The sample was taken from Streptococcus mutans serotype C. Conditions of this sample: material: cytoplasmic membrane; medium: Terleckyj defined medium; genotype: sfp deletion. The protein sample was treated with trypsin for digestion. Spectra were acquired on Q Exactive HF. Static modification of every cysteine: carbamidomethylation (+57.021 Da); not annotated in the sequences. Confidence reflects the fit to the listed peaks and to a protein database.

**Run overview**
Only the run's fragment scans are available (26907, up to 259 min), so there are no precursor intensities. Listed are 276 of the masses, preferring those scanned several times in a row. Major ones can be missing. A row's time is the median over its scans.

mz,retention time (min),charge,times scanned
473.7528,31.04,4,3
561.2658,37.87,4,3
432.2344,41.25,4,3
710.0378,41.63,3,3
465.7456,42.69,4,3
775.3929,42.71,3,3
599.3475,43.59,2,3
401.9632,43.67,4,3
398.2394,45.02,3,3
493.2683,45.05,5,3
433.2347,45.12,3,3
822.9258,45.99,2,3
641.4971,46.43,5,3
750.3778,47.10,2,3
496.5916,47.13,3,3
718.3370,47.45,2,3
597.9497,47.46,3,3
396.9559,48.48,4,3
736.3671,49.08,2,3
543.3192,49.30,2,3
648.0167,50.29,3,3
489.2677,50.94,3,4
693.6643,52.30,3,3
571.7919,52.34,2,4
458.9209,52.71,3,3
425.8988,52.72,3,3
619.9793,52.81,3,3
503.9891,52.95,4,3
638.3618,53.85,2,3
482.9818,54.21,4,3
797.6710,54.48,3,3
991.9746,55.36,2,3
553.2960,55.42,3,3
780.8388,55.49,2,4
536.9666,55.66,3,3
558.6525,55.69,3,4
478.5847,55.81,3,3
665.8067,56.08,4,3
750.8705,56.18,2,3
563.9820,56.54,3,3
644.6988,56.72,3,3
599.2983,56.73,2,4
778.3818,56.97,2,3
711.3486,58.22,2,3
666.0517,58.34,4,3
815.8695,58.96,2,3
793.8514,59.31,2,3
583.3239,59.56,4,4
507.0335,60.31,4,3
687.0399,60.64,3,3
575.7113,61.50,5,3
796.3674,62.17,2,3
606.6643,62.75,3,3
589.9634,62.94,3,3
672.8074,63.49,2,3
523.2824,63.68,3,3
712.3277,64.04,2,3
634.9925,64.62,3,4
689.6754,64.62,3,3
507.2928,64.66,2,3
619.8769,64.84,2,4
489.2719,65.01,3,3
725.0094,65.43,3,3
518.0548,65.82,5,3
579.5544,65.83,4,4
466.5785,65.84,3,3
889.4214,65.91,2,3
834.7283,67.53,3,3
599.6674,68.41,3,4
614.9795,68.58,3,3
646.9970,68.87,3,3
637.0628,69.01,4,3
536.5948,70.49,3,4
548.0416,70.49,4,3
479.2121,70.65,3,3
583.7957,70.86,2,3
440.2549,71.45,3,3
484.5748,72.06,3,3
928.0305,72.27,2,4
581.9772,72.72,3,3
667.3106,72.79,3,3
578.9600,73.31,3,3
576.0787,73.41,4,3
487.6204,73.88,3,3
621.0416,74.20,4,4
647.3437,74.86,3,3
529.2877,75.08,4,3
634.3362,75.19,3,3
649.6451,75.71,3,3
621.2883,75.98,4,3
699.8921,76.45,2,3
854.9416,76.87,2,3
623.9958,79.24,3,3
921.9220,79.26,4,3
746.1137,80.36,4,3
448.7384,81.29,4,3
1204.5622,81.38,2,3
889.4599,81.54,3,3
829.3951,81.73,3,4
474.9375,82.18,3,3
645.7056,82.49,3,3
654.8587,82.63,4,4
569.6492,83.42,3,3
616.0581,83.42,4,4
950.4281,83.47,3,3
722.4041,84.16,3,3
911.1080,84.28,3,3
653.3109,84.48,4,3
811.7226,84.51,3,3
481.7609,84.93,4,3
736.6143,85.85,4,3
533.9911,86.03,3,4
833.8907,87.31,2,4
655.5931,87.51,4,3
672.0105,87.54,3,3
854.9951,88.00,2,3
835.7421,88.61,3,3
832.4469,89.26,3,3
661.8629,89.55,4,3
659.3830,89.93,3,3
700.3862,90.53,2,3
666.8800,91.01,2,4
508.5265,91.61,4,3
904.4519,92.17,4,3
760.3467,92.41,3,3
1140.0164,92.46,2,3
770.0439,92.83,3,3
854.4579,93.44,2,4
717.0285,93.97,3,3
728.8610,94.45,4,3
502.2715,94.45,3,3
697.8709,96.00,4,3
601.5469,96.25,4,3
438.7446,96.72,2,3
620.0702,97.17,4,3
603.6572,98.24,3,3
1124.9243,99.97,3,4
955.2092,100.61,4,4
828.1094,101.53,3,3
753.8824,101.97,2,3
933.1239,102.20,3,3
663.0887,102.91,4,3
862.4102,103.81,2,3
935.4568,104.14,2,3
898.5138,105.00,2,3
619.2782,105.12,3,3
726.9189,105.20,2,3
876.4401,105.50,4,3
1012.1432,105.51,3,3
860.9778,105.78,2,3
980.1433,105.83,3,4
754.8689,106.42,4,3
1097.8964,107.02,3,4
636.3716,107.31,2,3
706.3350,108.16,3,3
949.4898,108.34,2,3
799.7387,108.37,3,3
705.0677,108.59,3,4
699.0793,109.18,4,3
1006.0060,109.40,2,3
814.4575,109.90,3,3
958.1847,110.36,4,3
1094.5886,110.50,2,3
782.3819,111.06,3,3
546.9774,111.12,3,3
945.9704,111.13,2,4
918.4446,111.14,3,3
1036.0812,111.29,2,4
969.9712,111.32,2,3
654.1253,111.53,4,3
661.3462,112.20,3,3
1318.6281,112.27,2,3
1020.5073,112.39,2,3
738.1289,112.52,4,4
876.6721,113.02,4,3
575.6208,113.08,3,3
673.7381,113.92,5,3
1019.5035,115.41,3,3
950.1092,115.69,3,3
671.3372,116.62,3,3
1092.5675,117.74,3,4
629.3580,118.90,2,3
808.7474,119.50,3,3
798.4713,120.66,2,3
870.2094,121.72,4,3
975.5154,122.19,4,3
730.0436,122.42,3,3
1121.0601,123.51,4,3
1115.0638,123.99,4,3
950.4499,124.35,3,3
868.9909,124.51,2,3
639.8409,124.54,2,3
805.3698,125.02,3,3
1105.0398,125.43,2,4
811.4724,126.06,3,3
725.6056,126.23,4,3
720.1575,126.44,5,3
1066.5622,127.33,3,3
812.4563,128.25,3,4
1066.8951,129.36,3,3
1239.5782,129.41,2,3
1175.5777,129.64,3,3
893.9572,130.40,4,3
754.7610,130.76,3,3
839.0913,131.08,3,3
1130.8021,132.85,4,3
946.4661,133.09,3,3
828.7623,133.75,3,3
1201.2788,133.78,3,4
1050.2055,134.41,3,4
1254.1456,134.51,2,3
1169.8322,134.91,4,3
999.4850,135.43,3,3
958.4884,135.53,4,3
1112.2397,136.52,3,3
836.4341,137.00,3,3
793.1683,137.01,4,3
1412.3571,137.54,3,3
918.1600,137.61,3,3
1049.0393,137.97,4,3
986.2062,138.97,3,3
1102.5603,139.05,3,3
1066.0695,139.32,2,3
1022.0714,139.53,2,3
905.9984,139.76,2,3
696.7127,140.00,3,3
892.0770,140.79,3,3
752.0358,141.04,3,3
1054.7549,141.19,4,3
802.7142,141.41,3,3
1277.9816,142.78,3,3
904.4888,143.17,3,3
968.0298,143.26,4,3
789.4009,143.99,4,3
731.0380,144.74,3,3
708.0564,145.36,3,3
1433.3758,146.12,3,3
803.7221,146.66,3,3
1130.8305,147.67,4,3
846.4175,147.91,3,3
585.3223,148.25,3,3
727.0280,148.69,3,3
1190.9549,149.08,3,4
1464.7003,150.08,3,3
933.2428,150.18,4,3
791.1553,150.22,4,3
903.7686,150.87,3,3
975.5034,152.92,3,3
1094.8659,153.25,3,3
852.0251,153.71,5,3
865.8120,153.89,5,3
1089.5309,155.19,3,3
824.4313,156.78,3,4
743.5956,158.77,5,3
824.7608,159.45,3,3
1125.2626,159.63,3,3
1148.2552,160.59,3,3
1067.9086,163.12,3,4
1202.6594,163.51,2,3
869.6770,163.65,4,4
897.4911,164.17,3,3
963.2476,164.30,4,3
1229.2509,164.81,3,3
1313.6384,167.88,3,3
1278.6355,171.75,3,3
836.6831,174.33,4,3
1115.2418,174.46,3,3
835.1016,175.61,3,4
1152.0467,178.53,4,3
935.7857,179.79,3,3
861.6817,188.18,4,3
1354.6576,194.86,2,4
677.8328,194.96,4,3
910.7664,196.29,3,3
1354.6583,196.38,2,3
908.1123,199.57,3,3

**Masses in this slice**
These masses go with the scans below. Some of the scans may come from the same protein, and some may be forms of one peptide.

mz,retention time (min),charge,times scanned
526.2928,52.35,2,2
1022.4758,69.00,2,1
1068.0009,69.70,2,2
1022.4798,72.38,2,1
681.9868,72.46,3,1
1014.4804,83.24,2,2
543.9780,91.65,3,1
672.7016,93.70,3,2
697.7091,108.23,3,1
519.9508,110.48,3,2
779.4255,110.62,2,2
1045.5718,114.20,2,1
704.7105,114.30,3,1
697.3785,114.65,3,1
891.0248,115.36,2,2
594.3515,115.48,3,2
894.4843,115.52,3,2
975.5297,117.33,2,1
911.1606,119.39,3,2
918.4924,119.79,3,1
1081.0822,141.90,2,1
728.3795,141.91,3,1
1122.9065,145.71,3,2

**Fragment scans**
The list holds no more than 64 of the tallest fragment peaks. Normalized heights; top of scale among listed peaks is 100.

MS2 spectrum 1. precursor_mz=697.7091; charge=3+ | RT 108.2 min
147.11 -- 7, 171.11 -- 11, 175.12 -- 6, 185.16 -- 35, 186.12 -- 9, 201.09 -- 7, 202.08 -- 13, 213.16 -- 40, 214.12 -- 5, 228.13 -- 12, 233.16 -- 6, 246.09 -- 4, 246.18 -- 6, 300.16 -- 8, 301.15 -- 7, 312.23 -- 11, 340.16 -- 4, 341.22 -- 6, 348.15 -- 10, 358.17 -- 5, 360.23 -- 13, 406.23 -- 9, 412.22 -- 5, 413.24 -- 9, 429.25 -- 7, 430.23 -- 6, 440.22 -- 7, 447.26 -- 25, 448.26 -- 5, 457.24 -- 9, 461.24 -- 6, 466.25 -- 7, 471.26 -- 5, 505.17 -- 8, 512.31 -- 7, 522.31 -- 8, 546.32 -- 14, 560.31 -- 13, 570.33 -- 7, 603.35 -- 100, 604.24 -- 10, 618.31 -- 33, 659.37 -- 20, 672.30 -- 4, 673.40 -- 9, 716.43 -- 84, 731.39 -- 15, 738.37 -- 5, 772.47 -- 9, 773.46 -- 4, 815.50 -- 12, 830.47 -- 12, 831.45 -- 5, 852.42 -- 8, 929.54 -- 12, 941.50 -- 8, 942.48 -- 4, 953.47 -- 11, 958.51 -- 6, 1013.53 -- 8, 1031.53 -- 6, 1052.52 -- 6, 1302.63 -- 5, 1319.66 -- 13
Assignment: VLVAEFIN[+0.9840]GSMNVIGVSNVK (0.90)
Annotated peaks:
- y_1 +K, 147.11
- y_2 +V, 246.18
- y_3 +N, 360.23
- y_4 +S, 447.26
- y_5 +V, 546.32
- y_6 +G, 603.35
- y_7 +I, 716.43
- y_8 +V, 815.50
- y_9 +N, 929.54
- y_13, 1319.66
- b_2 +VL, 213.16
- b_3 +V, 312.23
- b_5 +AE, 512.31
- b_6 +F, 659.37
- y_4-H2O, 429.25
- y_4-NH3, 430.23
- y_13-NH3, 1302.63
- b_10-H2O, 1013.53
- a_2, 185.16
- VA internal, 171.11
- NV-CO internal, 186.12
- AE internal, 201.09
- SN internal, 202.08
- NV internal, 214.12
- MN internal, 246.09
- VAE internal, 300.16
- VSN internal, 301.15
- AEF internal, 348.15
- GVSN internal, 358.17
- LVAE internal, 413.24
- AEFI internal, 461.24

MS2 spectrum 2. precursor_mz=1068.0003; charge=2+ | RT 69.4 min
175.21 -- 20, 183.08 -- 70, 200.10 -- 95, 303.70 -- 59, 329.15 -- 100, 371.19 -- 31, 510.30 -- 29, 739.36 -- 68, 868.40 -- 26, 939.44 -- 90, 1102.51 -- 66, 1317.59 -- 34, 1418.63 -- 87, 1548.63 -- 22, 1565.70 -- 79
Assignment: AQELQFTNTYAEGGDYVTK (0.99)
Annotated peaks:
- y_4, 510.30
- y_7 +GGD, 739.36
- y_8 +E, 868.40
- y_9 +A, 939.44
- y_10 +Y, 1102.51
- y_12 +NT, 1317.59
- y_13 +T, 1418.63
- y_14 +F, 1565.70
- b_2 +AQ, 200.10
- b_3 +E, 329.15
- b_2-NH3, 183.08
- QEL internal, 371.19

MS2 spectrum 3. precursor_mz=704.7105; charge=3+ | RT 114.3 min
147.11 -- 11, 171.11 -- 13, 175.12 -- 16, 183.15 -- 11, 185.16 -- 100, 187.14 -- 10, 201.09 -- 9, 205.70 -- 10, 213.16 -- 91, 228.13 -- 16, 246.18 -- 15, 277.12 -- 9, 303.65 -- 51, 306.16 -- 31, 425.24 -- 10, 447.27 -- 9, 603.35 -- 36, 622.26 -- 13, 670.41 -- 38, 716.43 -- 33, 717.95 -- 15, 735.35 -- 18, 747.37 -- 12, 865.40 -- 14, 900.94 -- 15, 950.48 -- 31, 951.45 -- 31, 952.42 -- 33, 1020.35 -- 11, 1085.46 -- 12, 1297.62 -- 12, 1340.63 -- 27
Assignment: VLVAEFINGSMNVIGVSNVK with a sodium ion in place of a proton (+21.982 Da) (unlocalised) (0.40) / something unlisted (0.60)
Annotated peaks:
- y_1 +K, 147.11
- y_2 +V, 246.18
- y_6, 603.35
- y_7 +I, 716.43
- y_17++, 900.94
- y_18++ +V, 950.48
- b_2 +VL, 213.16
- b_12, 1297.62
- a_2, 185.16
- VA internal, 171.11
- IN internal, 228.13

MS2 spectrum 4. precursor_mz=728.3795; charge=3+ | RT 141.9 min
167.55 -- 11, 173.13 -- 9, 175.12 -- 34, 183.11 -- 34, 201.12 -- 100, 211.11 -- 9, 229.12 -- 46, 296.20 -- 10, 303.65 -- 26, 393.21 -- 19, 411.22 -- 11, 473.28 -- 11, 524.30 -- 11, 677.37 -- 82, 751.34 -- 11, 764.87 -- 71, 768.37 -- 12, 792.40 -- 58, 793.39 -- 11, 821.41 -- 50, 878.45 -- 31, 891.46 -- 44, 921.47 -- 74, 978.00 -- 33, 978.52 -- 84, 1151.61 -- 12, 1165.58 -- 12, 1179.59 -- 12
Assignment: EVISLIPEEFIVDGFQGIR with a sodium ion in place of a proton (+21.982 Da); the site is not settled (0.90)
Annotated peaks:
- y_1 +R, 175.12
- y_4 +QGI, 473.28
- y_6 +GF, 677.37
- y_7 +D, 792.40
- y_8 +V, 891.46
- y_10 +FI, 1151.61
- y_13++ +PE[+21.9819]E, 764.87
- y_14++ +I, 821.41
- y_16++ +SL, 921.47
- y_17++ +I, 978.00
- b_2 +EV, 229.12
- b_10, 1179.59
- b_2-H2O, 211.11
- b_4-H2O, 411.22
- b_5-H2O, 524.30
- a_2, 201.12

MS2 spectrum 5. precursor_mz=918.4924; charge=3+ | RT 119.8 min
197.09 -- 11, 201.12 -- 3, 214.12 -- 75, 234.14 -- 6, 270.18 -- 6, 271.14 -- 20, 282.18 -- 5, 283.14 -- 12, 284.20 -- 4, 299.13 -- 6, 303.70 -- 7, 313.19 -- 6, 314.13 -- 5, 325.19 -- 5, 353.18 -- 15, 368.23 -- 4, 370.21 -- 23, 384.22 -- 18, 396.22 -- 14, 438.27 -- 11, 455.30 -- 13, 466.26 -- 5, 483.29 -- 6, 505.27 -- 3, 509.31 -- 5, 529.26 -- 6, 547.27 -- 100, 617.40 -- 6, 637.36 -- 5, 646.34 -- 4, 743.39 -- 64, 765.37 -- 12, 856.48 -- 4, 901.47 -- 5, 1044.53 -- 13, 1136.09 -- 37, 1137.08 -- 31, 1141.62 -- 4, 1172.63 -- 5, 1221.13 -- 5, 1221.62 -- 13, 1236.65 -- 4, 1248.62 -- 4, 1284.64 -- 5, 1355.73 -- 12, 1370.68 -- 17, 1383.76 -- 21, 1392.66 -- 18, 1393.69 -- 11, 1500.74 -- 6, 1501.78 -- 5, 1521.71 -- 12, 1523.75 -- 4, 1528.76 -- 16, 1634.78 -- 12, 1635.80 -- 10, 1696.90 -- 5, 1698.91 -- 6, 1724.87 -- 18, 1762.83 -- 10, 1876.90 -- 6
Assignment: VNVGLPANLLQIEPTQGMIPVPSESK with a sodium ion in place of a proton (+21.982 Da); the site is not settled (0.90)
Annotated peaks:
- y_2 +SK, 234.14
- y_5 +PSE, 547.27
- y_6 +V, 646.34
- y_7 +P, 743.39
- y_8 +I, 856.48
- y_10 +GM, 1044.53
- y_13 +PTQ, 1370.68
- y_14 +E[+21.9819], 1521.71
- y_15 +I, 1634.78
- y_21++, 1136.09
- y_23++ +GL, 1221.13
- b_2 +VN, 214.12
- b_3 +V, 313.19
- b_4 +G, 370.21
- b_5 +L, 483.29
- b_13, 1383.76
- y_5-H2O, 529.26
- b_2-NH3, 197.09
- b_4-NH3, 353.18
- b_5-NH3, 466.26
- a_5, 455.30
- VGL internal, 270.18
- NVG internal, 271.14
- LPA internal, 282.18
- PAN internal, 283.14
- PSE internal, 314.13
- NVGL internal, 384.22
- LPAN internal, 396.22
- PANLLQ internal, 637.36
- y_23++ 13C, 1221.62

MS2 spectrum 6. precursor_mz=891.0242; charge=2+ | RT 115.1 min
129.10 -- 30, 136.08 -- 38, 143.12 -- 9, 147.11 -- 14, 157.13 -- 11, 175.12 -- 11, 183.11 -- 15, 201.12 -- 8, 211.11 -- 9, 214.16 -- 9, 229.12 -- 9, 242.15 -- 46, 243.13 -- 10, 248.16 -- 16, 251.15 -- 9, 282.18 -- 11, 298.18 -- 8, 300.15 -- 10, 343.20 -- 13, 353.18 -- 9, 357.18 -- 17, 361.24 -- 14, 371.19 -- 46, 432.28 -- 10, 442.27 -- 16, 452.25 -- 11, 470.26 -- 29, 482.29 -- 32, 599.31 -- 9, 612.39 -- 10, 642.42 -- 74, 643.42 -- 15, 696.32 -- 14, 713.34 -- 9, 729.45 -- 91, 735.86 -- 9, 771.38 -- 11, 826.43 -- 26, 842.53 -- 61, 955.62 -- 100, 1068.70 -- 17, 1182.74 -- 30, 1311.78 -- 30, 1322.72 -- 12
Assignment: AGIEVENIIISPLALTK (0.99)
Annotated peaks:
- y_1 +K, 147.11
- y_2 +T, 248.16
- y_3 +L, 361.24
- y_4 +A, 432.28
- y_6 +PL, 642.42
- y_7 +S, 729.45
- y_8 +I, 842.53
- y_9 +I, 955.62
- y_10 +I, 1068.70
- y_11 +N, 1182.74
- y_12 +E, 1311.78
- b_3 +AGI, 242.15
- b_4 +E, 371.19
- b_5 +V, 470.26
- b_6 +E, 599.31
- b_7 +N, 713.34
- b_8 +I, 826.43
- y_1-H2O, 129.10
- b_4-H2O, 353.18
- b_5-H2O, 452.25
- b_7-NH3, 696.32
- a_3, 214.16
- a_5, 442.27
- IS-H2O internal, 183.11
- IS internal, 201.12
- EV-H2O internal, 211.11
- EV internal, 229.12
- IE internal, 243.13
- PLA internal, 282.18
- ISP internal, 298.18
- GIE internal, 300.15
- ENI internal, 357.18

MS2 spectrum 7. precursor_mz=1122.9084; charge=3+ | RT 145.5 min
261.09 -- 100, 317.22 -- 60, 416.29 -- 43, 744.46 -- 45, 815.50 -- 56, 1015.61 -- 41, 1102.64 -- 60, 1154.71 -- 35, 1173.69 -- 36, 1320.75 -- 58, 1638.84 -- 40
Assignment: MEVLDYPLLANNNIGAGCTFASSIASQIVLGK (0.90)
Annotated peaks:
- y_3 +LGK, 317.22
- y_4 +V, 416.29
- y_7 +SQI, 744.46
- y_8 +A, 815.50
- y_10 +SI, 1015.61
- y_11 +S, 1102.64
- y_12 +A, 1173.69
- y_13 +F, 1320.75
- y_16 +GCT, 1638.84
- b_2 +ME, 261.09

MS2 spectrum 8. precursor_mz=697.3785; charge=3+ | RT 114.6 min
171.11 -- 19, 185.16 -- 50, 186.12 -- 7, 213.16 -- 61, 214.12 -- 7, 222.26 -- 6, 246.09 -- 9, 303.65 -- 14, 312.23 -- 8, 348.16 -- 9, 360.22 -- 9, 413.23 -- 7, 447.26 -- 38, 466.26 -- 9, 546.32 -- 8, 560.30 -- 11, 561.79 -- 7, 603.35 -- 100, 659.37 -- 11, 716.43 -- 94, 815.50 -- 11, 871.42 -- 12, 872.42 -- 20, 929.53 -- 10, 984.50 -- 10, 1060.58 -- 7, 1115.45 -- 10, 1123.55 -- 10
Relative to scan 1, the neutral mass is about 0.99 Da lighter. Recurring here: that scan's b_6, y_3, y_4, y_5, y_6, y_7, y_8 and y_9.
Assignment: VLVAEFINGSMNVIGVSNVK (0.90)
Annotated peaks:
- y_3 +NVK, 360.22
- y_4 +S, 447.26
- y_5 +V, 546.32
- y_6 +G, 603.35
- y_7 +I, 716.43
- y_8 +V, 815.50
- y_9 +N, 929.53
- y_10 +M, 1060.58
- b_2 +VL, 213.16
- b_3 +V, 312.23
- b_6 +AEF, 659.37
- a_2, 185.16
- VA internal, 171.11
- NV-CO internal, 186.12
- NV internal, 214.12
- MN internal, 246.09
- AEF internal, 348.16

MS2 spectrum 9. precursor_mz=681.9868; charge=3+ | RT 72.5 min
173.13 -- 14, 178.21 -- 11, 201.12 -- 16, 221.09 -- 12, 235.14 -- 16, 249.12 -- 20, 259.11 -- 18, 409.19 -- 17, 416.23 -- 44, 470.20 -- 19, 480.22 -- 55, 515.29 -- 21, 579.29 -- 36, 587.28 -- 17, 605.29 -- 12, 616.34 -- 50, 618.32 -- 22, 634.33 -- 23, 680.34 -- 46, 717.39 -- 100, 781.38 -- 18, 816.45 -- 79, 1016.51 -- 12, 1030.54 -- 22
Assignment: EFGATVIDMGGGQTTVASM[+15.9949]R (0.90)
Annotated peaks:
- y_3 +SM[+15.9949]R, 409.19
- y_4 +A, 480.22
- y_5 +V, 579.29
- y_6 +T, 680.34
- y_7 +T, 781.38
- b_6, 605.29
- y_4-CH4SO, 416.23
- y_5-CH4SO, 515.29
- y_6-CH4SO, 616.34
- y_7-CH4SO, 717.39
- y_11-CH4SO, 1016.51
- b_2-H2O, 259.11
- b_6-H2O, 587.28
- a_2, 249.12

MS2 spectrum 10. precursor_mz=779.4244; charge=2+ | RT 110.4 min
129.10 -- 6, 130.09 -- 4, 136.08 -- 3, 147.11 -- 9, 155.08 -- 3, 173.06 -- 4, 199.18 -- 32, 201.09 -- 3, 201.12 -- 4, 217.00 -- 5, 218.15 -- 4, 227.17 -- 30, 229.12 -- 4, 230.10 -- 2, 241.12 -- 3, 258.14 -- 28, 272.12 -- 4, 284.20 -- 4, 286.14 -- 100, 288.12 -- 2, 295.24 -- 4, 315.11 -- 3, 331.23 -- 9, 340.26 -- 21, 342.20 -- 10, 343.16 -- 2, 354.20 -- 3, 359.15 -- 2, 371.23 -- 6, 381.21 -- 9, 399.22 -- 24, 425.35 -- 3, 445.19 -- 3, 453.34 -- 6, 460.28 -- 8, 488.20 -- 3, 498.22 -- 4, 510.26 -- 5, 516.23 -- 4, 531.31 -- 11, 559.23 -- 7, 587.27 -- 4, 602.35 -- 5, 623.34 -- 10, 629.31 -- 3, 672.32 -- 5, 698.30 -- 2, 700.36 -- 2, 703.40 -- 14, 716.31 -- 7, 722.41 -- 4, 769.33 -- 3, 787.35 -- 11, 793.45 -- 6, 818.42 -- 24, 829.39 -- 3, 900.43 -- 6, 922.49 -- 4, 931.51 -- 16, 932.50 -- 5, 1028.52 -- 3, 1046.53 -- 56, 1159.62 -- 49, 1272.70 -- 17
Assignment: DGIIIDIDTAAEAIK (0.98)
Annotated peaks:
- y_1 +K, 147.11
- y_3 +AI, 331.23
- y_4 +E, 460.28
- y_5 +A, 531.31
- y_6 +A, 602.35
- y_7 +T, 703.40
- y_8 +D, 818.42
- y_9 +I, 931.51
- y_10 +D, 1046.53
- y_11 +I, 1159.62
- y_12 +I, 1272.70
- b_2 +DG, 173.06
- b_3 +I, 286.14
- b_4 +I, 399.22
- y_1-H2O, 129.10
- y_1-NH3, 130.09
- y_10-H2O, 1028.52
- b_4-H2O, 381.21
- b_7-H2O, 722.41
- a_3, 258.14
- a_4, 371.23
- AE internal, 201.09
- ID-CO internal, 201.12
- ID internal, 229.12
- AAE internal, 272.12
- GII internal, 284.20
- DTA internal, 288.12
- IID internal, 342.20
- AAEA internal, 343.16
- DTAA internal, 359.15
- DIDT internal, 445.19
Probably co-isolated: LLLIIGPCSSDNEEAVLEYAK (3+), giving y_2 218.15, b_2 227.17, b_3 340.26, b_4 453.34, y_4 510.26, y_5 623.34, y_7 793.45, y_8 922.49

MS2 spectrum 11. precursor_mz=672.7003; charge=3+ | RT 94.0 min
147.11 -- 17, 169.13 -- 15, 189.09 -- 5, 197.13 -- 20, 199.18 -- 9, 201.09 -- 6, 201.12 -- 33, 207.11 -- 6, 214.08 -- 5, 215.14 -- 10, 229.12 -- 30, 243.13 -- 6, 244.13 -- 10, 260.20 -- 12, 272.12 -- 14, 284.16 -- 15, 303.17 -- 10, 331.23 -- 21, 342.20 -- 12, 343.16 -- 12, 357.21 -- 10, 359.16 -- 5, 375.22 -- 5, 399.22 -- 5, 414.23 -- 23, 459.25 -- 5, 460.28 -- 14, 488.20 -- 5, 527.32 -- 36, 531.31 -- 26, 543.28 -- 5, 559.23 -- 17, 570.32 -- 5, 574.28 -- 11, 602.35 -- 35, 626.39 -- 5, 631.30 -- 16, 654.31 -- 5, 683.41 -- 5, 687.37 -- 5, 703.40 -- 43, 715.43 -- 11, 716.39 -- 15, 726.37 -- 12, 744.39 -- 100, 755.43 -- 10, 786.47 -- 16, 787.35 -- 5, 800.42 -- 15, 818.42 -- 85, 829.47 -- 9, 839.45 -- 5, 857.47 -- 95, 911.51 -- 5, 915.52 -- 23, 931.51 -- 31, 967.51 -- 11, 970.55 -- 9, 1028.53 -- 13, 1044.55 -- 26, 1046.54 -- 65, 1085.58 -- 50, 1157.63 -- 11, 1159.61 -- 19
Against scan 10, the neutral mass is about 458.24 Da heavier. Shared peaks include that scan's y_4, y_5, y_6, y_7, y_8, y_9, y_10 and y_11. Shifted by that mass: scan 10's b_2 to 631.30 (b_7 here), b_3 to 744.39 (b_8 here), b_4 to 857.47 (b_9 here).
Assignment: SSGVKDGIIIDIDTAAEAIK (0.99)
Annotated peaks:
- y_1 +K, 147.11
- y_2 +I, 260.20
- y_3 +A, 331.23
- y_4 +E, 460.28
- y_5 +A, 531.31
- y_6 +A, 602.35
- y_7 +T, 703.40
- y_8 +D, 818.42
- y_9 +I, 931.51
- y_10 +D, 1046.54
- y_11 +I, 1159.61
- b_5, 459.25
- b_6 +D, 574.28
- b_7 +G, 631.30
- b_8 +I, 744.39
- b_9 +I, 857.47
- b_10 +I, 970.55
- b_11 +D, 1085.58
- y_8-H2O, 800.42
- y_10-H2O, 1028.53
- b_3-H2O, 214.08
- b_8-H2O, 726.37
- b_9-H2O, 839.45
- a_8, 716.39
- a_9, 829.47
- AE internal, 201.09
- ID-CO internal, 201.12
- ID internal, 229.12
- KD internal, 244.13
- AAE internal, 272.12
- IID internal, 342.20
- AAEA internal, 343.16
- DTAA internal, 359.16
- DGII internal, 399.22
- KDGI internal, 414.23

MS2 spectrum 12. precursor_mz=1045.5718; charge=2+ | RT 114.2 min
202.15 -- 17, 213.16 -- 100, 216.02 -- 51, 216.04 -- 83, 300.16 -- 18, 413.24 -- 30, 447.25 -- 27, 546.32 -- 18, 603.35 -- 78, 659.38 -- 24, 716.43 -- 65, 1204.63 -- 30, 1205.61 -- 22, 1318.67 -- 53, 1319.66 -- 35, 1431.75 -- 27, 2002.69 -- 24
Same neutral mass as scan 8, at another charge and at about the same time. Shared peaks include scan 8's b_2, y_4, y_5, y_6 and y_7.
Assignment: VLVAEFINGSMNVIGVSNVK (0.90)
Annotated peaks:
- y_4, 447.25
- y_5 +V, 546.32
- y_6 +G, 603.35
- y_7 +I, 716.43
- y_12, 1204.63
- y_13 +N, 1318.67
- y_14 +I, 1431.75
- b_2 +VL, 213.16
- VAE internal, 300.16
- LVAE internal, 413.24

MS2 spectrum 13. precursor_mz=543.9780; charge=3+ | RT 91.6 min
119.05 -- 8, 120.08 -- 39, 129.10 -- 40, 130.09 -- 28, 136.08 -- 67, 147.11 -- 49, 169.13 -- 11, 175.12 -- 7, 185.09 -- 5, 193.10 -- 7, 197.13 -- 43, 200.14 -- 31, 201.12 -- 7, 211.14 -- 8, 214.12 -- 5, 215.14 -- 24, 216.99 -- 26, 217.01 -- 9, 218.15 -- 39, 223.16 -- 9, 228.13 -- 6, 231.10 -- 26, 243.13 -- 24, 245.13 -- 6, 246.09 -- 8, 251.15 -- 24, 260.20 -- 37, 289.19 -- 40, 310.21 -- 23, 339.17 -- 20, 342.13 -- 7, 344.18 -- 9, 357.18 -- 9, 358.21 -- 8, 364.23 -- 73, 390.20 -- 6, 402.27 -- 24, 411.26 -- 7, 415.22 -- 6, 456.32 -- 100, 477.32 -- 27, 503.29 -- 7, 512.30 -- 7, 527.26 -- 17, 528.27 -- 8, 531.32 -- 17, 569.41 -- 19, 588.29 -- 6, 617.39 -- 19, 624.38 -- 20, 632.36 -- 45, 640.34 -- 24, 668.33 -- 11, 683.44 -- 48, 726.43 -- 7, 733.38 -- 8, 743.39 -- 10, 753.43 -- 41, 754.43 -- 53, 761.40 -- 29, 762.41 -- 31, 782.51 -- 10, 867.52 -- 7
Assignment: IENLTGGYVNIPVLK (0.99)
Annotated peaks:
- y_1 +K, 147.11
- y_2 +L, 260.20
- y_4 +PV, 456.32
- y_6 +NI, 683.44
- y_7 +V, 782.51
- b_2 +IE, 243.13
- b_3 +N, 357.18
- y_1-H2O, 129.10
- y_1-NH3, 130.09
- b_3-H2O, 339.17
- b_7-NH3, 668.33
- a_2, 215.14
- IPV internal, 310.21
- imm. Y, 136.08

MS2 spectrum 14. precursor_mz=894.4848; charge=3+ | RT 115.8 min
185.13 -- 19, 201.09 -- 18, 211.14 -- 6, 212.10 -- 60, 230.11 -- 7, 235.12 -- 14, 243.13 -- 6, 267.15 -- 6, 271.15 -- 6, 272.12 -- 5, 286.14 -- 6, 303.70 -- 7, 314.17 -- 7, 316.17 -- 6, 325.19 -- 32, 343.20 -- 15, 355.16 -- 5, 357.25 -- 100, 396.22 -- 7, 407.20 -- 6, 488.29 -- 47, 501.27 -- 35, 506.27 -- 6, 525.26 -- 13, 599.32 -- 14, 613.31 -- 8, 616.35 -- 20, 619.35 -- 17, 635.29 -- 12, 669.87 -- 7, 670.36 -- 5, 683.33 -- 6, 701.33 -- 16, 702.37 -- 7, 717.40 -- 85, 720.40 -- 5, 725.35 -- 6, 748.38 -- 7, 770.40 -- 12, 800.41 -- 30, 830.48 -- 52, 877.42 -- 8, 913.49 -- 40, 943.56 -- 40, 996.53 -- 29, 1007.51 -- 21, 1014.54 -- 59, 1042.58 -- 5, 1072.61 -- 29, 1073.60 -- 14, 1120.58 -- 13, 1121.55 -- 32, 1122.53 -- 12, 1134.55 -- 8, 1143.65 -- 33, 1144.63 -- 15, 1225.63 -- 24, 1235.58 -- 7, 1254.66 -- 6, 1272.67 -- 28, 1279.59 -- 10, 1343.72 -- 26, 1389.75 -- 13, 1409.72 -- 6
Assignment: FFPHTAVITPNLAEAELLTQMPIK (0.99)
Annotated peaks:
- y_3 +PIK, 357.25
- y_4 +M, 488.29
- y_5 +Q, 616.35
- y_6 +T, 717.40
- y_7 +L, 830.48
- y_8 +L, 943.56
- y_9 +E, 1072.61
- y_10 +A, 1143.65
- y_11 +E, 1272.67
- y_12 +A, 1343.72
- b_6, 701.33
- b_7 +V, 800.41
- b_8 +I, 913.49
- b_9 +T, 1014.54
- b_11 +PN, 1225.63
- b_11++, 613.31
- b_12++ +L, 669.87
- y_5-NH3, 599.32
- y_11-H2O, 1254.66
- y_13-NH3++, 720.40
- b_6-H2O, 683.33
- b_9-H2O, 996.53
- a_2, 267.15
- LA internal, 185.13
- AE internal, 201.09
- PI internal, 211.14
- PN internal, 212.10
- TQ internal, 230.11
- PH internal, 235.12
- EL internal, 243.13
- AEA internal, 272.12
- LAE internal, 314.17
- PNL internal, 325.19
- LTQ internal, 343.20
- PNLA internal, 396.22
- PHTA internal, 407.20
- PHTAV internal, 506.27
- PNLAE internal, 525.26
- PHTAVI internal, 619.35

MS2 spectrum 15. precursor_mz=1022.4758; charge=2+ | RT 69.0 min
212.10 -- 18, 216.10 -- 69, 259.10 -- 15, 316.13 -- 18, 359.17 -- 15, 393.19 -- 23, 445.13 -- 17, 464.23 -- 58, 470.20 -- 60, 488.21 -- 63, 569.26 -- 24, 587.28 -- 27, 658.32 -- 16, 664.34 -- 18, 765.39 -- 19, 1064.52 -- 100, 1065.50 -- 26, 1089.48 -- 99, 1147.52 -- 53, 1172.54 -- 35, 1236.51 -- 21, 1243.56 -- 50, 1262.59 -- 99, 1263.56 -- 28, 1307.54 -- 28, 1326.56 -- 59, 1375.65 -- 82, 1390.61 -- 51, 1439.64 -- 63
Assignment: EFGATVIDM[+15.9949]GGGQTTVASMR (0.90)
Annotated peaks:
- y_3 +SMR, 393.19
- y_4 +A, 464.23
- y_6 +TV, 664.34
- y_7 +T, 765.39
- y_11, 1064.52
- y_13 +DM[+15.9949], 1326.56
- y_14 +I, 1439.64
- b_2-H2O, 259.10
- b_3-H2O, 316.13
- b_5-H2O, 488.21
- b_6-H2O, 587.28

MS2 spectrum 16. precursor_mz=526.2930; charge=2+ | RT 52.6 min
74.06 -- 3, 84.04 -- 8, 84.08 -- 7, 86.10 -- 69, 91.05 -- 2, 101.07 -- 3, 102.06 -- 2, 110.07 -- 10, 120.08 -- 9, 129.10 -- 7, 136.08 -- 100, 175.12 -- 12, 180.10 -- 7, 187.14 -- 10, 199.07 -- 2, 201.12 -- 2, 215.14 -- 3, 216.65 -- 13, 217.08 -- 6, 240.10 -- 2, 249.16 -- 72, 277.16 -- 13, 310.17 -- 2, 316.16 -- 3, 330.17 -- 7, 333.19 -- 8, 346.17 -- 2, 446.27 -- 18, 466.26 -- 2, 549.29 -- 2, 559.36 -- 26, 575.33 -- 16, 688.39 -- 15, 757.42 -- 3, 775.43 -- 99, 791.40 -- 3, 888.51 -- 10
Assignment: YLSEIISAR (0.99)
Annotated peaks:
- y_1 +R, 175.12
- y_3 +SA, 333.19
- y_4 +I, 446.27
- y_5 +I, 559.36
- y_6 +E, 688.39
- y_7 +S, 775.43
- y_8 +L, 888.51
- b_2 +YL, 277.16
- y_3-NH3, 316.16
- y_7-H2O, 757.42
- b_3-H2O, 346.17
- a_2, 249.16
- SE-H2O internal, 199.07
- LS internal, 201.12
- SE internal, 217.08
- LSE internal, 330.17
- imm. E-H2O, 84.04
- imm. L/I, 86.10
- imm. E, 102.06
- imm. Y, 136.08

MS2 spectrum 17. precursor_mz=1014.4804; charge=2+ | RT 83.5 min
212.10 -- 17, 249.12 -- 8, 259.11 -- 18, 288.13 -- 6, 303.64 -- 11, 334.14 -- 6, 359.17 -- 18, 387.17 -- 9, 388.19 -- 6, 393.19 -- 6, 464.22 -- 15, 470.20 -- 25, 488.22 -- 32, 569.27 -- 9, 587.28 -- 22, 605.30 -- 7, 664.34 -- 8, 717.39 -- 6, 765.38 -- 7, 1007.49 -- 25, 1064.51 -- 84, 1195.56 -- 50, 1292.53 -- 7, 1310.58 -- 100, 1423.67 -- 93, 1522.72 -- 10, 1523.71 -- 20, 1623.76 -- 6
Against scan 15, the neutral mass is about 15.99 Da lighter. Shared peaks include scan 15's y_3, y_4, y_6, y_7 and y_11. Moved by the same mass: scan 15's y_13 to 1310.58, y_14 to 1423.67.
Assignment: EFGATVIDMGGGQTTVASMR (0.99)
Annotated peaks:
- y_3 +SMR, 393.19
- y_4 +A, 464.22
- y_6 +TV, 664.34
- y_7 +T, 765.38
- y_10 +GGQ, 1007.49
- y_11 +G, 1064.51
- y_12 +M, 1195.56
- y_13 +D, 1310.58
- y_14 +I, 1423.67
- y_15 +V, 1522.72
- y_16 +T, 1623.76
- b_3 +EFG, 334.14
- b_6 +ATV, 605.30
- b_2-H2O, 259.11
- b_4-H2O, 387.17
- b_5-H2O, 488.22
- b_6-H2O, 587.28
- a_2, 249.12

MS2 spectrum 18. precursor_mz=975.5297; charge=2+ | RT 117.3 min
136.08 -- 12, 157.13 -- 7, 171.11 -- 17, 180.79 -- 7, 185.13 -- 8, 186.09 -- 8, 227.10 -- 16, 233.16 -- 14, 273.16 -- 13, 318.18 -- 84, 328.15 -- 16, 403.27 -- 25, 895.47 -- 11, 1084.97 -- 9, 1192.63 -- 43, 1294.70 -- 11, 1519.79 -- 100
Assignment: IGFIPETPSLYEELTLK (0.90)
Annotated peaks:
- y_7, 895.47
- y_10 +PSL, 1192.63
- y_13 +PET, 1519.79
- b_2 +IG, 171.11
- b_3 +F, 318.18
- PE internal, 227.10
- PET internal, 328.15
- imm. Y, 136.08

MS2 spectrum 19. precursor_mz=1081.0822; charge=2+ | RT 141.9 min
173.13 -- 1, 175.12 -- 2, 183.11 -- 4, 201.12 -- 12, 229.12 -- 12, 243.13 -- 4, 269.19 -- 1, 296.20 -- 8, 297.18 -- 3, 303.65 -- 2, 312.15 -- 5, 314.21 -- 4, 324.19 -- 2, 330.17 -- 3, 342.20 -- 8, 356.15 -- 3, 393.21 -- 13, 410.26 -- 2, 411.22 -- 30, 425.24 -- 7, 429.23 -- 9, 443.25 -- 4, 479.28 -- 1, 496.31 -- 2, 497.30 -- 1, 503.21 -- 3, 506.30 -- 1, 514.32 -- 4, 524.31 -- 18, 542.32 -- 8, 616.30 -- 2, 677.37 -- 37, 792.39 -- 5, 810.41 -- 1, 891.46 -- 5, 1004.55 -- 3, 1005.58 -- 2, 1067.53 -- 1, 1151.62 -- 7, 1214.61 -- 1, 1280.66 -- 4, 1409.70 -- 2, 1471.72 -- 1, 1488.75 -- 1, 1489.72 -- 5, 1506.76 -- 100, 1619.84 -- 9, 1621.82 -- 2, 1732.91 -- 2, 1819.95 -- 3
Compared with scan 4, this peptide measures about 21.97 Da lighter. Shared peaks include scan 4's b_2, y_1, y_6, y_7, y_8 and y_10.
Assignment: EVISLIPEEFIVDGFQGIR (0.99)
Annotated peaks:
- y_1 +R, 175.12
- y_6, 677.37
- y_7 +D, 792.39
- y_8 +V, 891.46
- y_9 +I, 1004.55
- y_10 +F, 1151.62
- y_11 +E, 1280.66
- y_12 +E, 1409.70
- y_13 +P, 1506.76
- y_14 +I, 1619.84
- y_15 +L, 1732.91
- y_16 +S, 1819.95
- b_2 +EV, 229.12
- b_3 +I, 342.20
- b_4 +S, 429.23
- b_5 +L, 542.32
- y_13-H2O, 1488.75
- y_13-NH3, 1489.72
- b_3-H2O, 324.19
- b_4-H2O, 411.22
- b_5-H2O, 524.31
- a_2, 201.12
- a_3, 314.21
- a_5, 514.32
- PEE internal, 356.15
- PEEF internal, 503.21
- PEEFI internal, 616.30

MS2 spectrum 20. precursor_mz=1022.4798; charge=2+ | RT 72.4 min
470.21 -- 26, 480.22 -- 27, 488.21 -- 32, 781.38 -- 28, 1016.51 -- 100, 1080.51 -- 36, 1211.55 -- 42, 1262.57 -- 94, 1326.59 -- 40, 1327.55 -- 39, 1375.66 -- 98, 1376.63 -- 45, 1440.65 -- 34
Against scan 17, this peptide measures about 16.00 Da heavier. Moved by the same mass: that scan's y_4 to 480.22, y_7 to 781.38, y_11 to 1080.51, y_12 to 1211.55, y_13 to 1326.59.
Assignment: EFGATVIDMGGGQTTVASM[+15.9949]R (0.90)
Annotated peaks:
- y_4, 480.22
- y_7 +TTV, 781.38
- y_11, 1080.51
- y_12 +M, 1211.55
- y_13 +D, 1326.59
- y_11-CH4SO, 1016.51
- y_13-CH4SO, 1262.57
- y_14-CH4SO, 1375.66
- b_5-H2O, 488.21

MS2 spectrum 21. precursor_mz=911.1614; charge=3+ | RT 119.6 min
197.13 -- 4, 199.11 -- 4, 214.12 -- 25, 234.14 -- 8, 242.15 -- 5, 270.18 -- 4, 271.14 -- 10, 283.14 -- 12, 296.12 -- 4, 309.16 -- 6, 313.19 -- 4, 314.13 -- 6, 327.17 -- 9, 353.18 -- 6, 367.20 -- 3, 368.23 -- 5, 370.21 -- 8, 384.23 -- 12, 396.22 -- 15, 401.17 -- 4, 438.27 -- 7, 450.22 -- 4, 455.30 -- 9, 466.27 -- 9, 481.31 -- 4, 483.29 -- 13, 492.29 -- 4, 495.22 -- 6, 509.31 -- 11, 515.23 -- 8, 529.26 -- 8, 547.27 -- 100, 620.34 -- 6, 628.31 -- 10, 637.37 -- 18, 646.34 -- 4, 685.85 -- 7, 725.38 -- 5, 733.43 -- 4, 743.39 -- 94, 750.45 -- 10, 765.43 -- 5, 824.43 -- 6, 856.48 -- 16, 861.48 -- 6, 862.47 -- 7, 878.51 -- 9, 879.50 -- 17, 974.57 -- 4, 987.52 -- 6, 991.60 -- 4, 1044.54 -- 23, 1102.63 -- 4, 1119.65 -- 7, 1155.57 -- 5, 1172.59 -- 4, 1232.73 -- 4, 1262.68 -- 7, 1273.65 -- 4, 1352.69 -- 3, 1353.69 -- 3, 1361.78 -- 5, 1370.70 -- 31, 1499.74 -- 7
Relative to scan 5, this peptide measures about 21.99 Da lighter. Shared peaks include that scan's b_5, y_2, y_5, y_6, y_7, y_8, y_10 and y_13. Shifted by that mass: that scan's b_13 to 1361.78, y_14 to 1499.74.
Assignment: VNVGLPANLLQIEPTQGMIPVPSESK (0.99)
Annotated peaks:
- y_2 +SK, 234.14
- y_4 +SE, 450.22
- y_5 +P, 547.27
- y_6 +V, 646.34
- y_7 +P, 743.39
- y_8 +I, 856.48
- y_9 +M, 987.52
- y_10 +G, 1044.54
- y_11 +Q, 1172.59
- y_12 +T, 1273.65
- y_13 +P, 1370.70
- y_13++, 685.85
- y_14 +E, 1499.74
- b_2 +VN, 214.12
- b_3 +V, 313.19
- b_4 +G, 370.21
- b_5 +L, 483.29
- b_8 +PAN, 765.43
- b_9 +L, 878.51
- b_10 +L, 991.60
- b_11 +Q, 1119.65
- b_12 +I, 1232.73
- b_13 +E, 1361.78
- y_5-H2O, 529.26
- y_7-H2O, 725.38
- y_11-NH3, 1155.57
- y_13-H2O, 1352.69
- b_4-NH3, 353.18
- b_5-NH3, 466.27
- b_9-NH3, 861.48
- b_10-NH3, 974.57
- b_11-NH3, 1102.63
- a_5, 455.30
- PV internal, 197.13
- PT internal, 199.11
- LQ internal, 242.15
- VGL internal, 270.18
- NVG internal, 271.14
- PAN internal, 283.14
- PSE-H2O internal, 296.12
- PTQ-H2O internal, 309.16
- PSE internal, 314.13
- PTQ internal, 327.17
- LPAN internal, 396.22
- PSES internal, 401.17
- PANLL internal, 509.31
- PTQGM internal, 515.23
- PTQGMI internal, 628.31
- PANLLQ internal, 637.37
- y_13-H2O 13C, 1353.69

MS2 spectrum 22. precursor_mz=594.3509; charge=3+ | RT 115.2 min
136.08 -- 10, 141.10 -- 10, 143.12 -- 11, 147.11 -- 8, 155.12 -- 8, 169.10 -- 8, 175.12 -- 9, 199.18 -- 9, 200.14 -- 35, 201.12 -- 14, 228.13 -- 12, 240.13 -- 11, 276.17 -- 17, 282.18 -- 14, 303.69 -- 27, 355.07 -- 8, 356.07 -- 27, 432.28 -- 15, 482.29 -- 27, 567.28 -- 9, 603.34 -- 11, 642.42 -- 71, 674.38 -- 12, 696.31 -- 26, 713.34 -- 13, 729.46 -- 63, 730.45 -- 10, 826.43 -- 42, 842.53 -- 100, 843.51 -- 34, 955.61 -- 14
Same neutral mass as scan 6, in a different charge state and at about the same time. Shared peaks include that scan's b_7, b_8, y_1, y_4, y_6, y_7, y_8 and y_9.
Assignment: AGIEVENIIISPLALTK (0.90)
Annotated peaks:
- y_1 +K, 147.11
- y_4 +ALT, 432.28
- y_6 +PL, 642.42
- y_7 +S, 729.46
- y_8 +I, 842.53
- y_9 +I, 955.61
- b_7, 713.34
- b_8 +I, 826.43
- b_7-NH3, 696.31
- NI-CO internal, 200.14
- IS internal, 201.12
- NI internal, 228.13
- PLA internal, 282.18

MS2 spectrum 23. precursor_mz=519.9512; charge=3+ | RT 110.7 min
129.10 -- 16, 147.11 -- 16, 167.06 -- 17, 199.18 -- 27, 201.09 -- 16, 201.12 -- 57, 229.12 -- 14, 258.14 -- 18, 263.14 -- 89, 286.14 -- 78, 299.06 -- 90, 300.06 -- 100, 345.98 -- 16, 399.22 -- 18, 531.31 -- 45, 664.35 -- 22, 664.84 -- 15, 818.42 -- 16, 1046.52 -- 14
Same neutral mass as scan 10, at another charge and at about the same time. Shared peaks include that scan's b_3, b_4, y_1, y_5 and y_8.
Assignment: DGIIIDIDTAAEAIK (0.90)
Annotated peaks:
- y_1 +K, 147.11
- y_5, 531.31
- y_8 +DTA, 818.42
- b_3 +DGI, 286.14
- b_4 +I, 399.22
- y_1-H2O, 129.10
- a_3, 258.14

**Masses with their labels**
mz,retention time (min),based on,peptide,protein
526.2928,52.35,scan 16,YLSEIISAR,ftsA
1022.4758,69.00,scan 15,EFGATVIDM[+15.9949]GGGQTTVASMR,ftsA
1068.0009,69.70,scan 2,AQELQFTNTYAEGGDYVTK,ftsA
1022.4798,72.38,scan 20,EFGATVIDMGGGQTTVASM[+15.9949]R,ftsA
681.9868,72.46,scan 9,EFGATVIDMGGGQTTVASM[+15.9949]R,ftsA
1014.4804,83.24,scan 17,EFGATVIDMGGGQTTVASMR,ftsA
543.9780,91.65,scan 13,IENLTGGYVNIPVLK,ABC transporter ATP-binding protein (A0AAX1K0Q1)
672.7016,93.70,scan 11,SSGVKDGIIIDIDTAAEAIK,ftsA
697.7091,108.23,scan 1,VLVAEFIN[+0.9840]GSMNVIGVSNVK,ftsA
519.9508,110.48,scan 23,DGIIIDIDTAAEAIK,ftsA
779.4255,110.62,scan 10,DGIIIDIDTAAEAIK,ftsA
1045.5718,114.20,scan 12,VLVAEFINGSMNVIGVSNVK,ftsA
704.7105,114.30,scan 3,"VLVAEFINGSMNVIGVSNVK and a sodium ion in place of a proton (+21.982 Da), position not fixed by the fragments (only a guess)","ftsA, if the peptide is right"
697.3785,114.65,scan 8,VLVAEFINGSMNVIGVSNVK,ftsA
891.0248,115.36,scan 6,AGIEVENIIISPLALTK,ftsA
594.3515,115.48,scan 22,AGIEVENIIISPLALTK,ftsA
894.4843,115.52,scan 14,FFPHTAVITPNLAEAELLTQMPIK,thiD
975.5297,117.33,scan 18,IGFIPETPSLYEELTLK,ABC transporter ATP-binding protein (A0AAX1K0Q1)
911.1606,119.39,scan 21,VNVGLPANLLQIEPTQGMIPVPSESK,ftsA
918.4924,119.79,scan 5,VNVGLPANLLQIEPTQGMIPVPSESK with a sodium ion in place of a proton (+21.982 Da); the site is not settled,ftsA
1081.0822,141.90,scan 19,EVISLIPEEFIVDGFQGIR,ftsA
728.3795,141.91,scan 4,EVISLIPEEFIVDGFQGIR + a sodium ion in place of a proton (+21.982 Da) (site open),ftsA
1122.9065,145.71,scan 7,MEVLDYPLLANNNIGAGCTFASSIASQIVLGK,thiD

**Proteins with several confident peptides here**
- Scans 1, 2, 4, 5, 6, 8, 9, 10, 11, 12, 15, 16, 17, 19, 20, 21, 22 and 23: 9 peptides of Cell division protein FtsA (ftsA, A0AAX1JZP4). These scans cover residues 19-58, 75-100, 124-142, 176-192, 201-239 and 290-298 of its 453 residues. Scan 3 may belong here too.
- Scans 7 and 14: 2 peptides of pyridoxal kinase (thiD, Q8DWH0). These scans cover residues 126-149 and 192-223 of its 255 residues.
- Scans 13 and 18: 2 peptides of ABC transporter ATP-binding protein (IGS65_005805, A0AAX1K0Q1). These scans cover residues 4-18 and 76-92 of its 241 residues.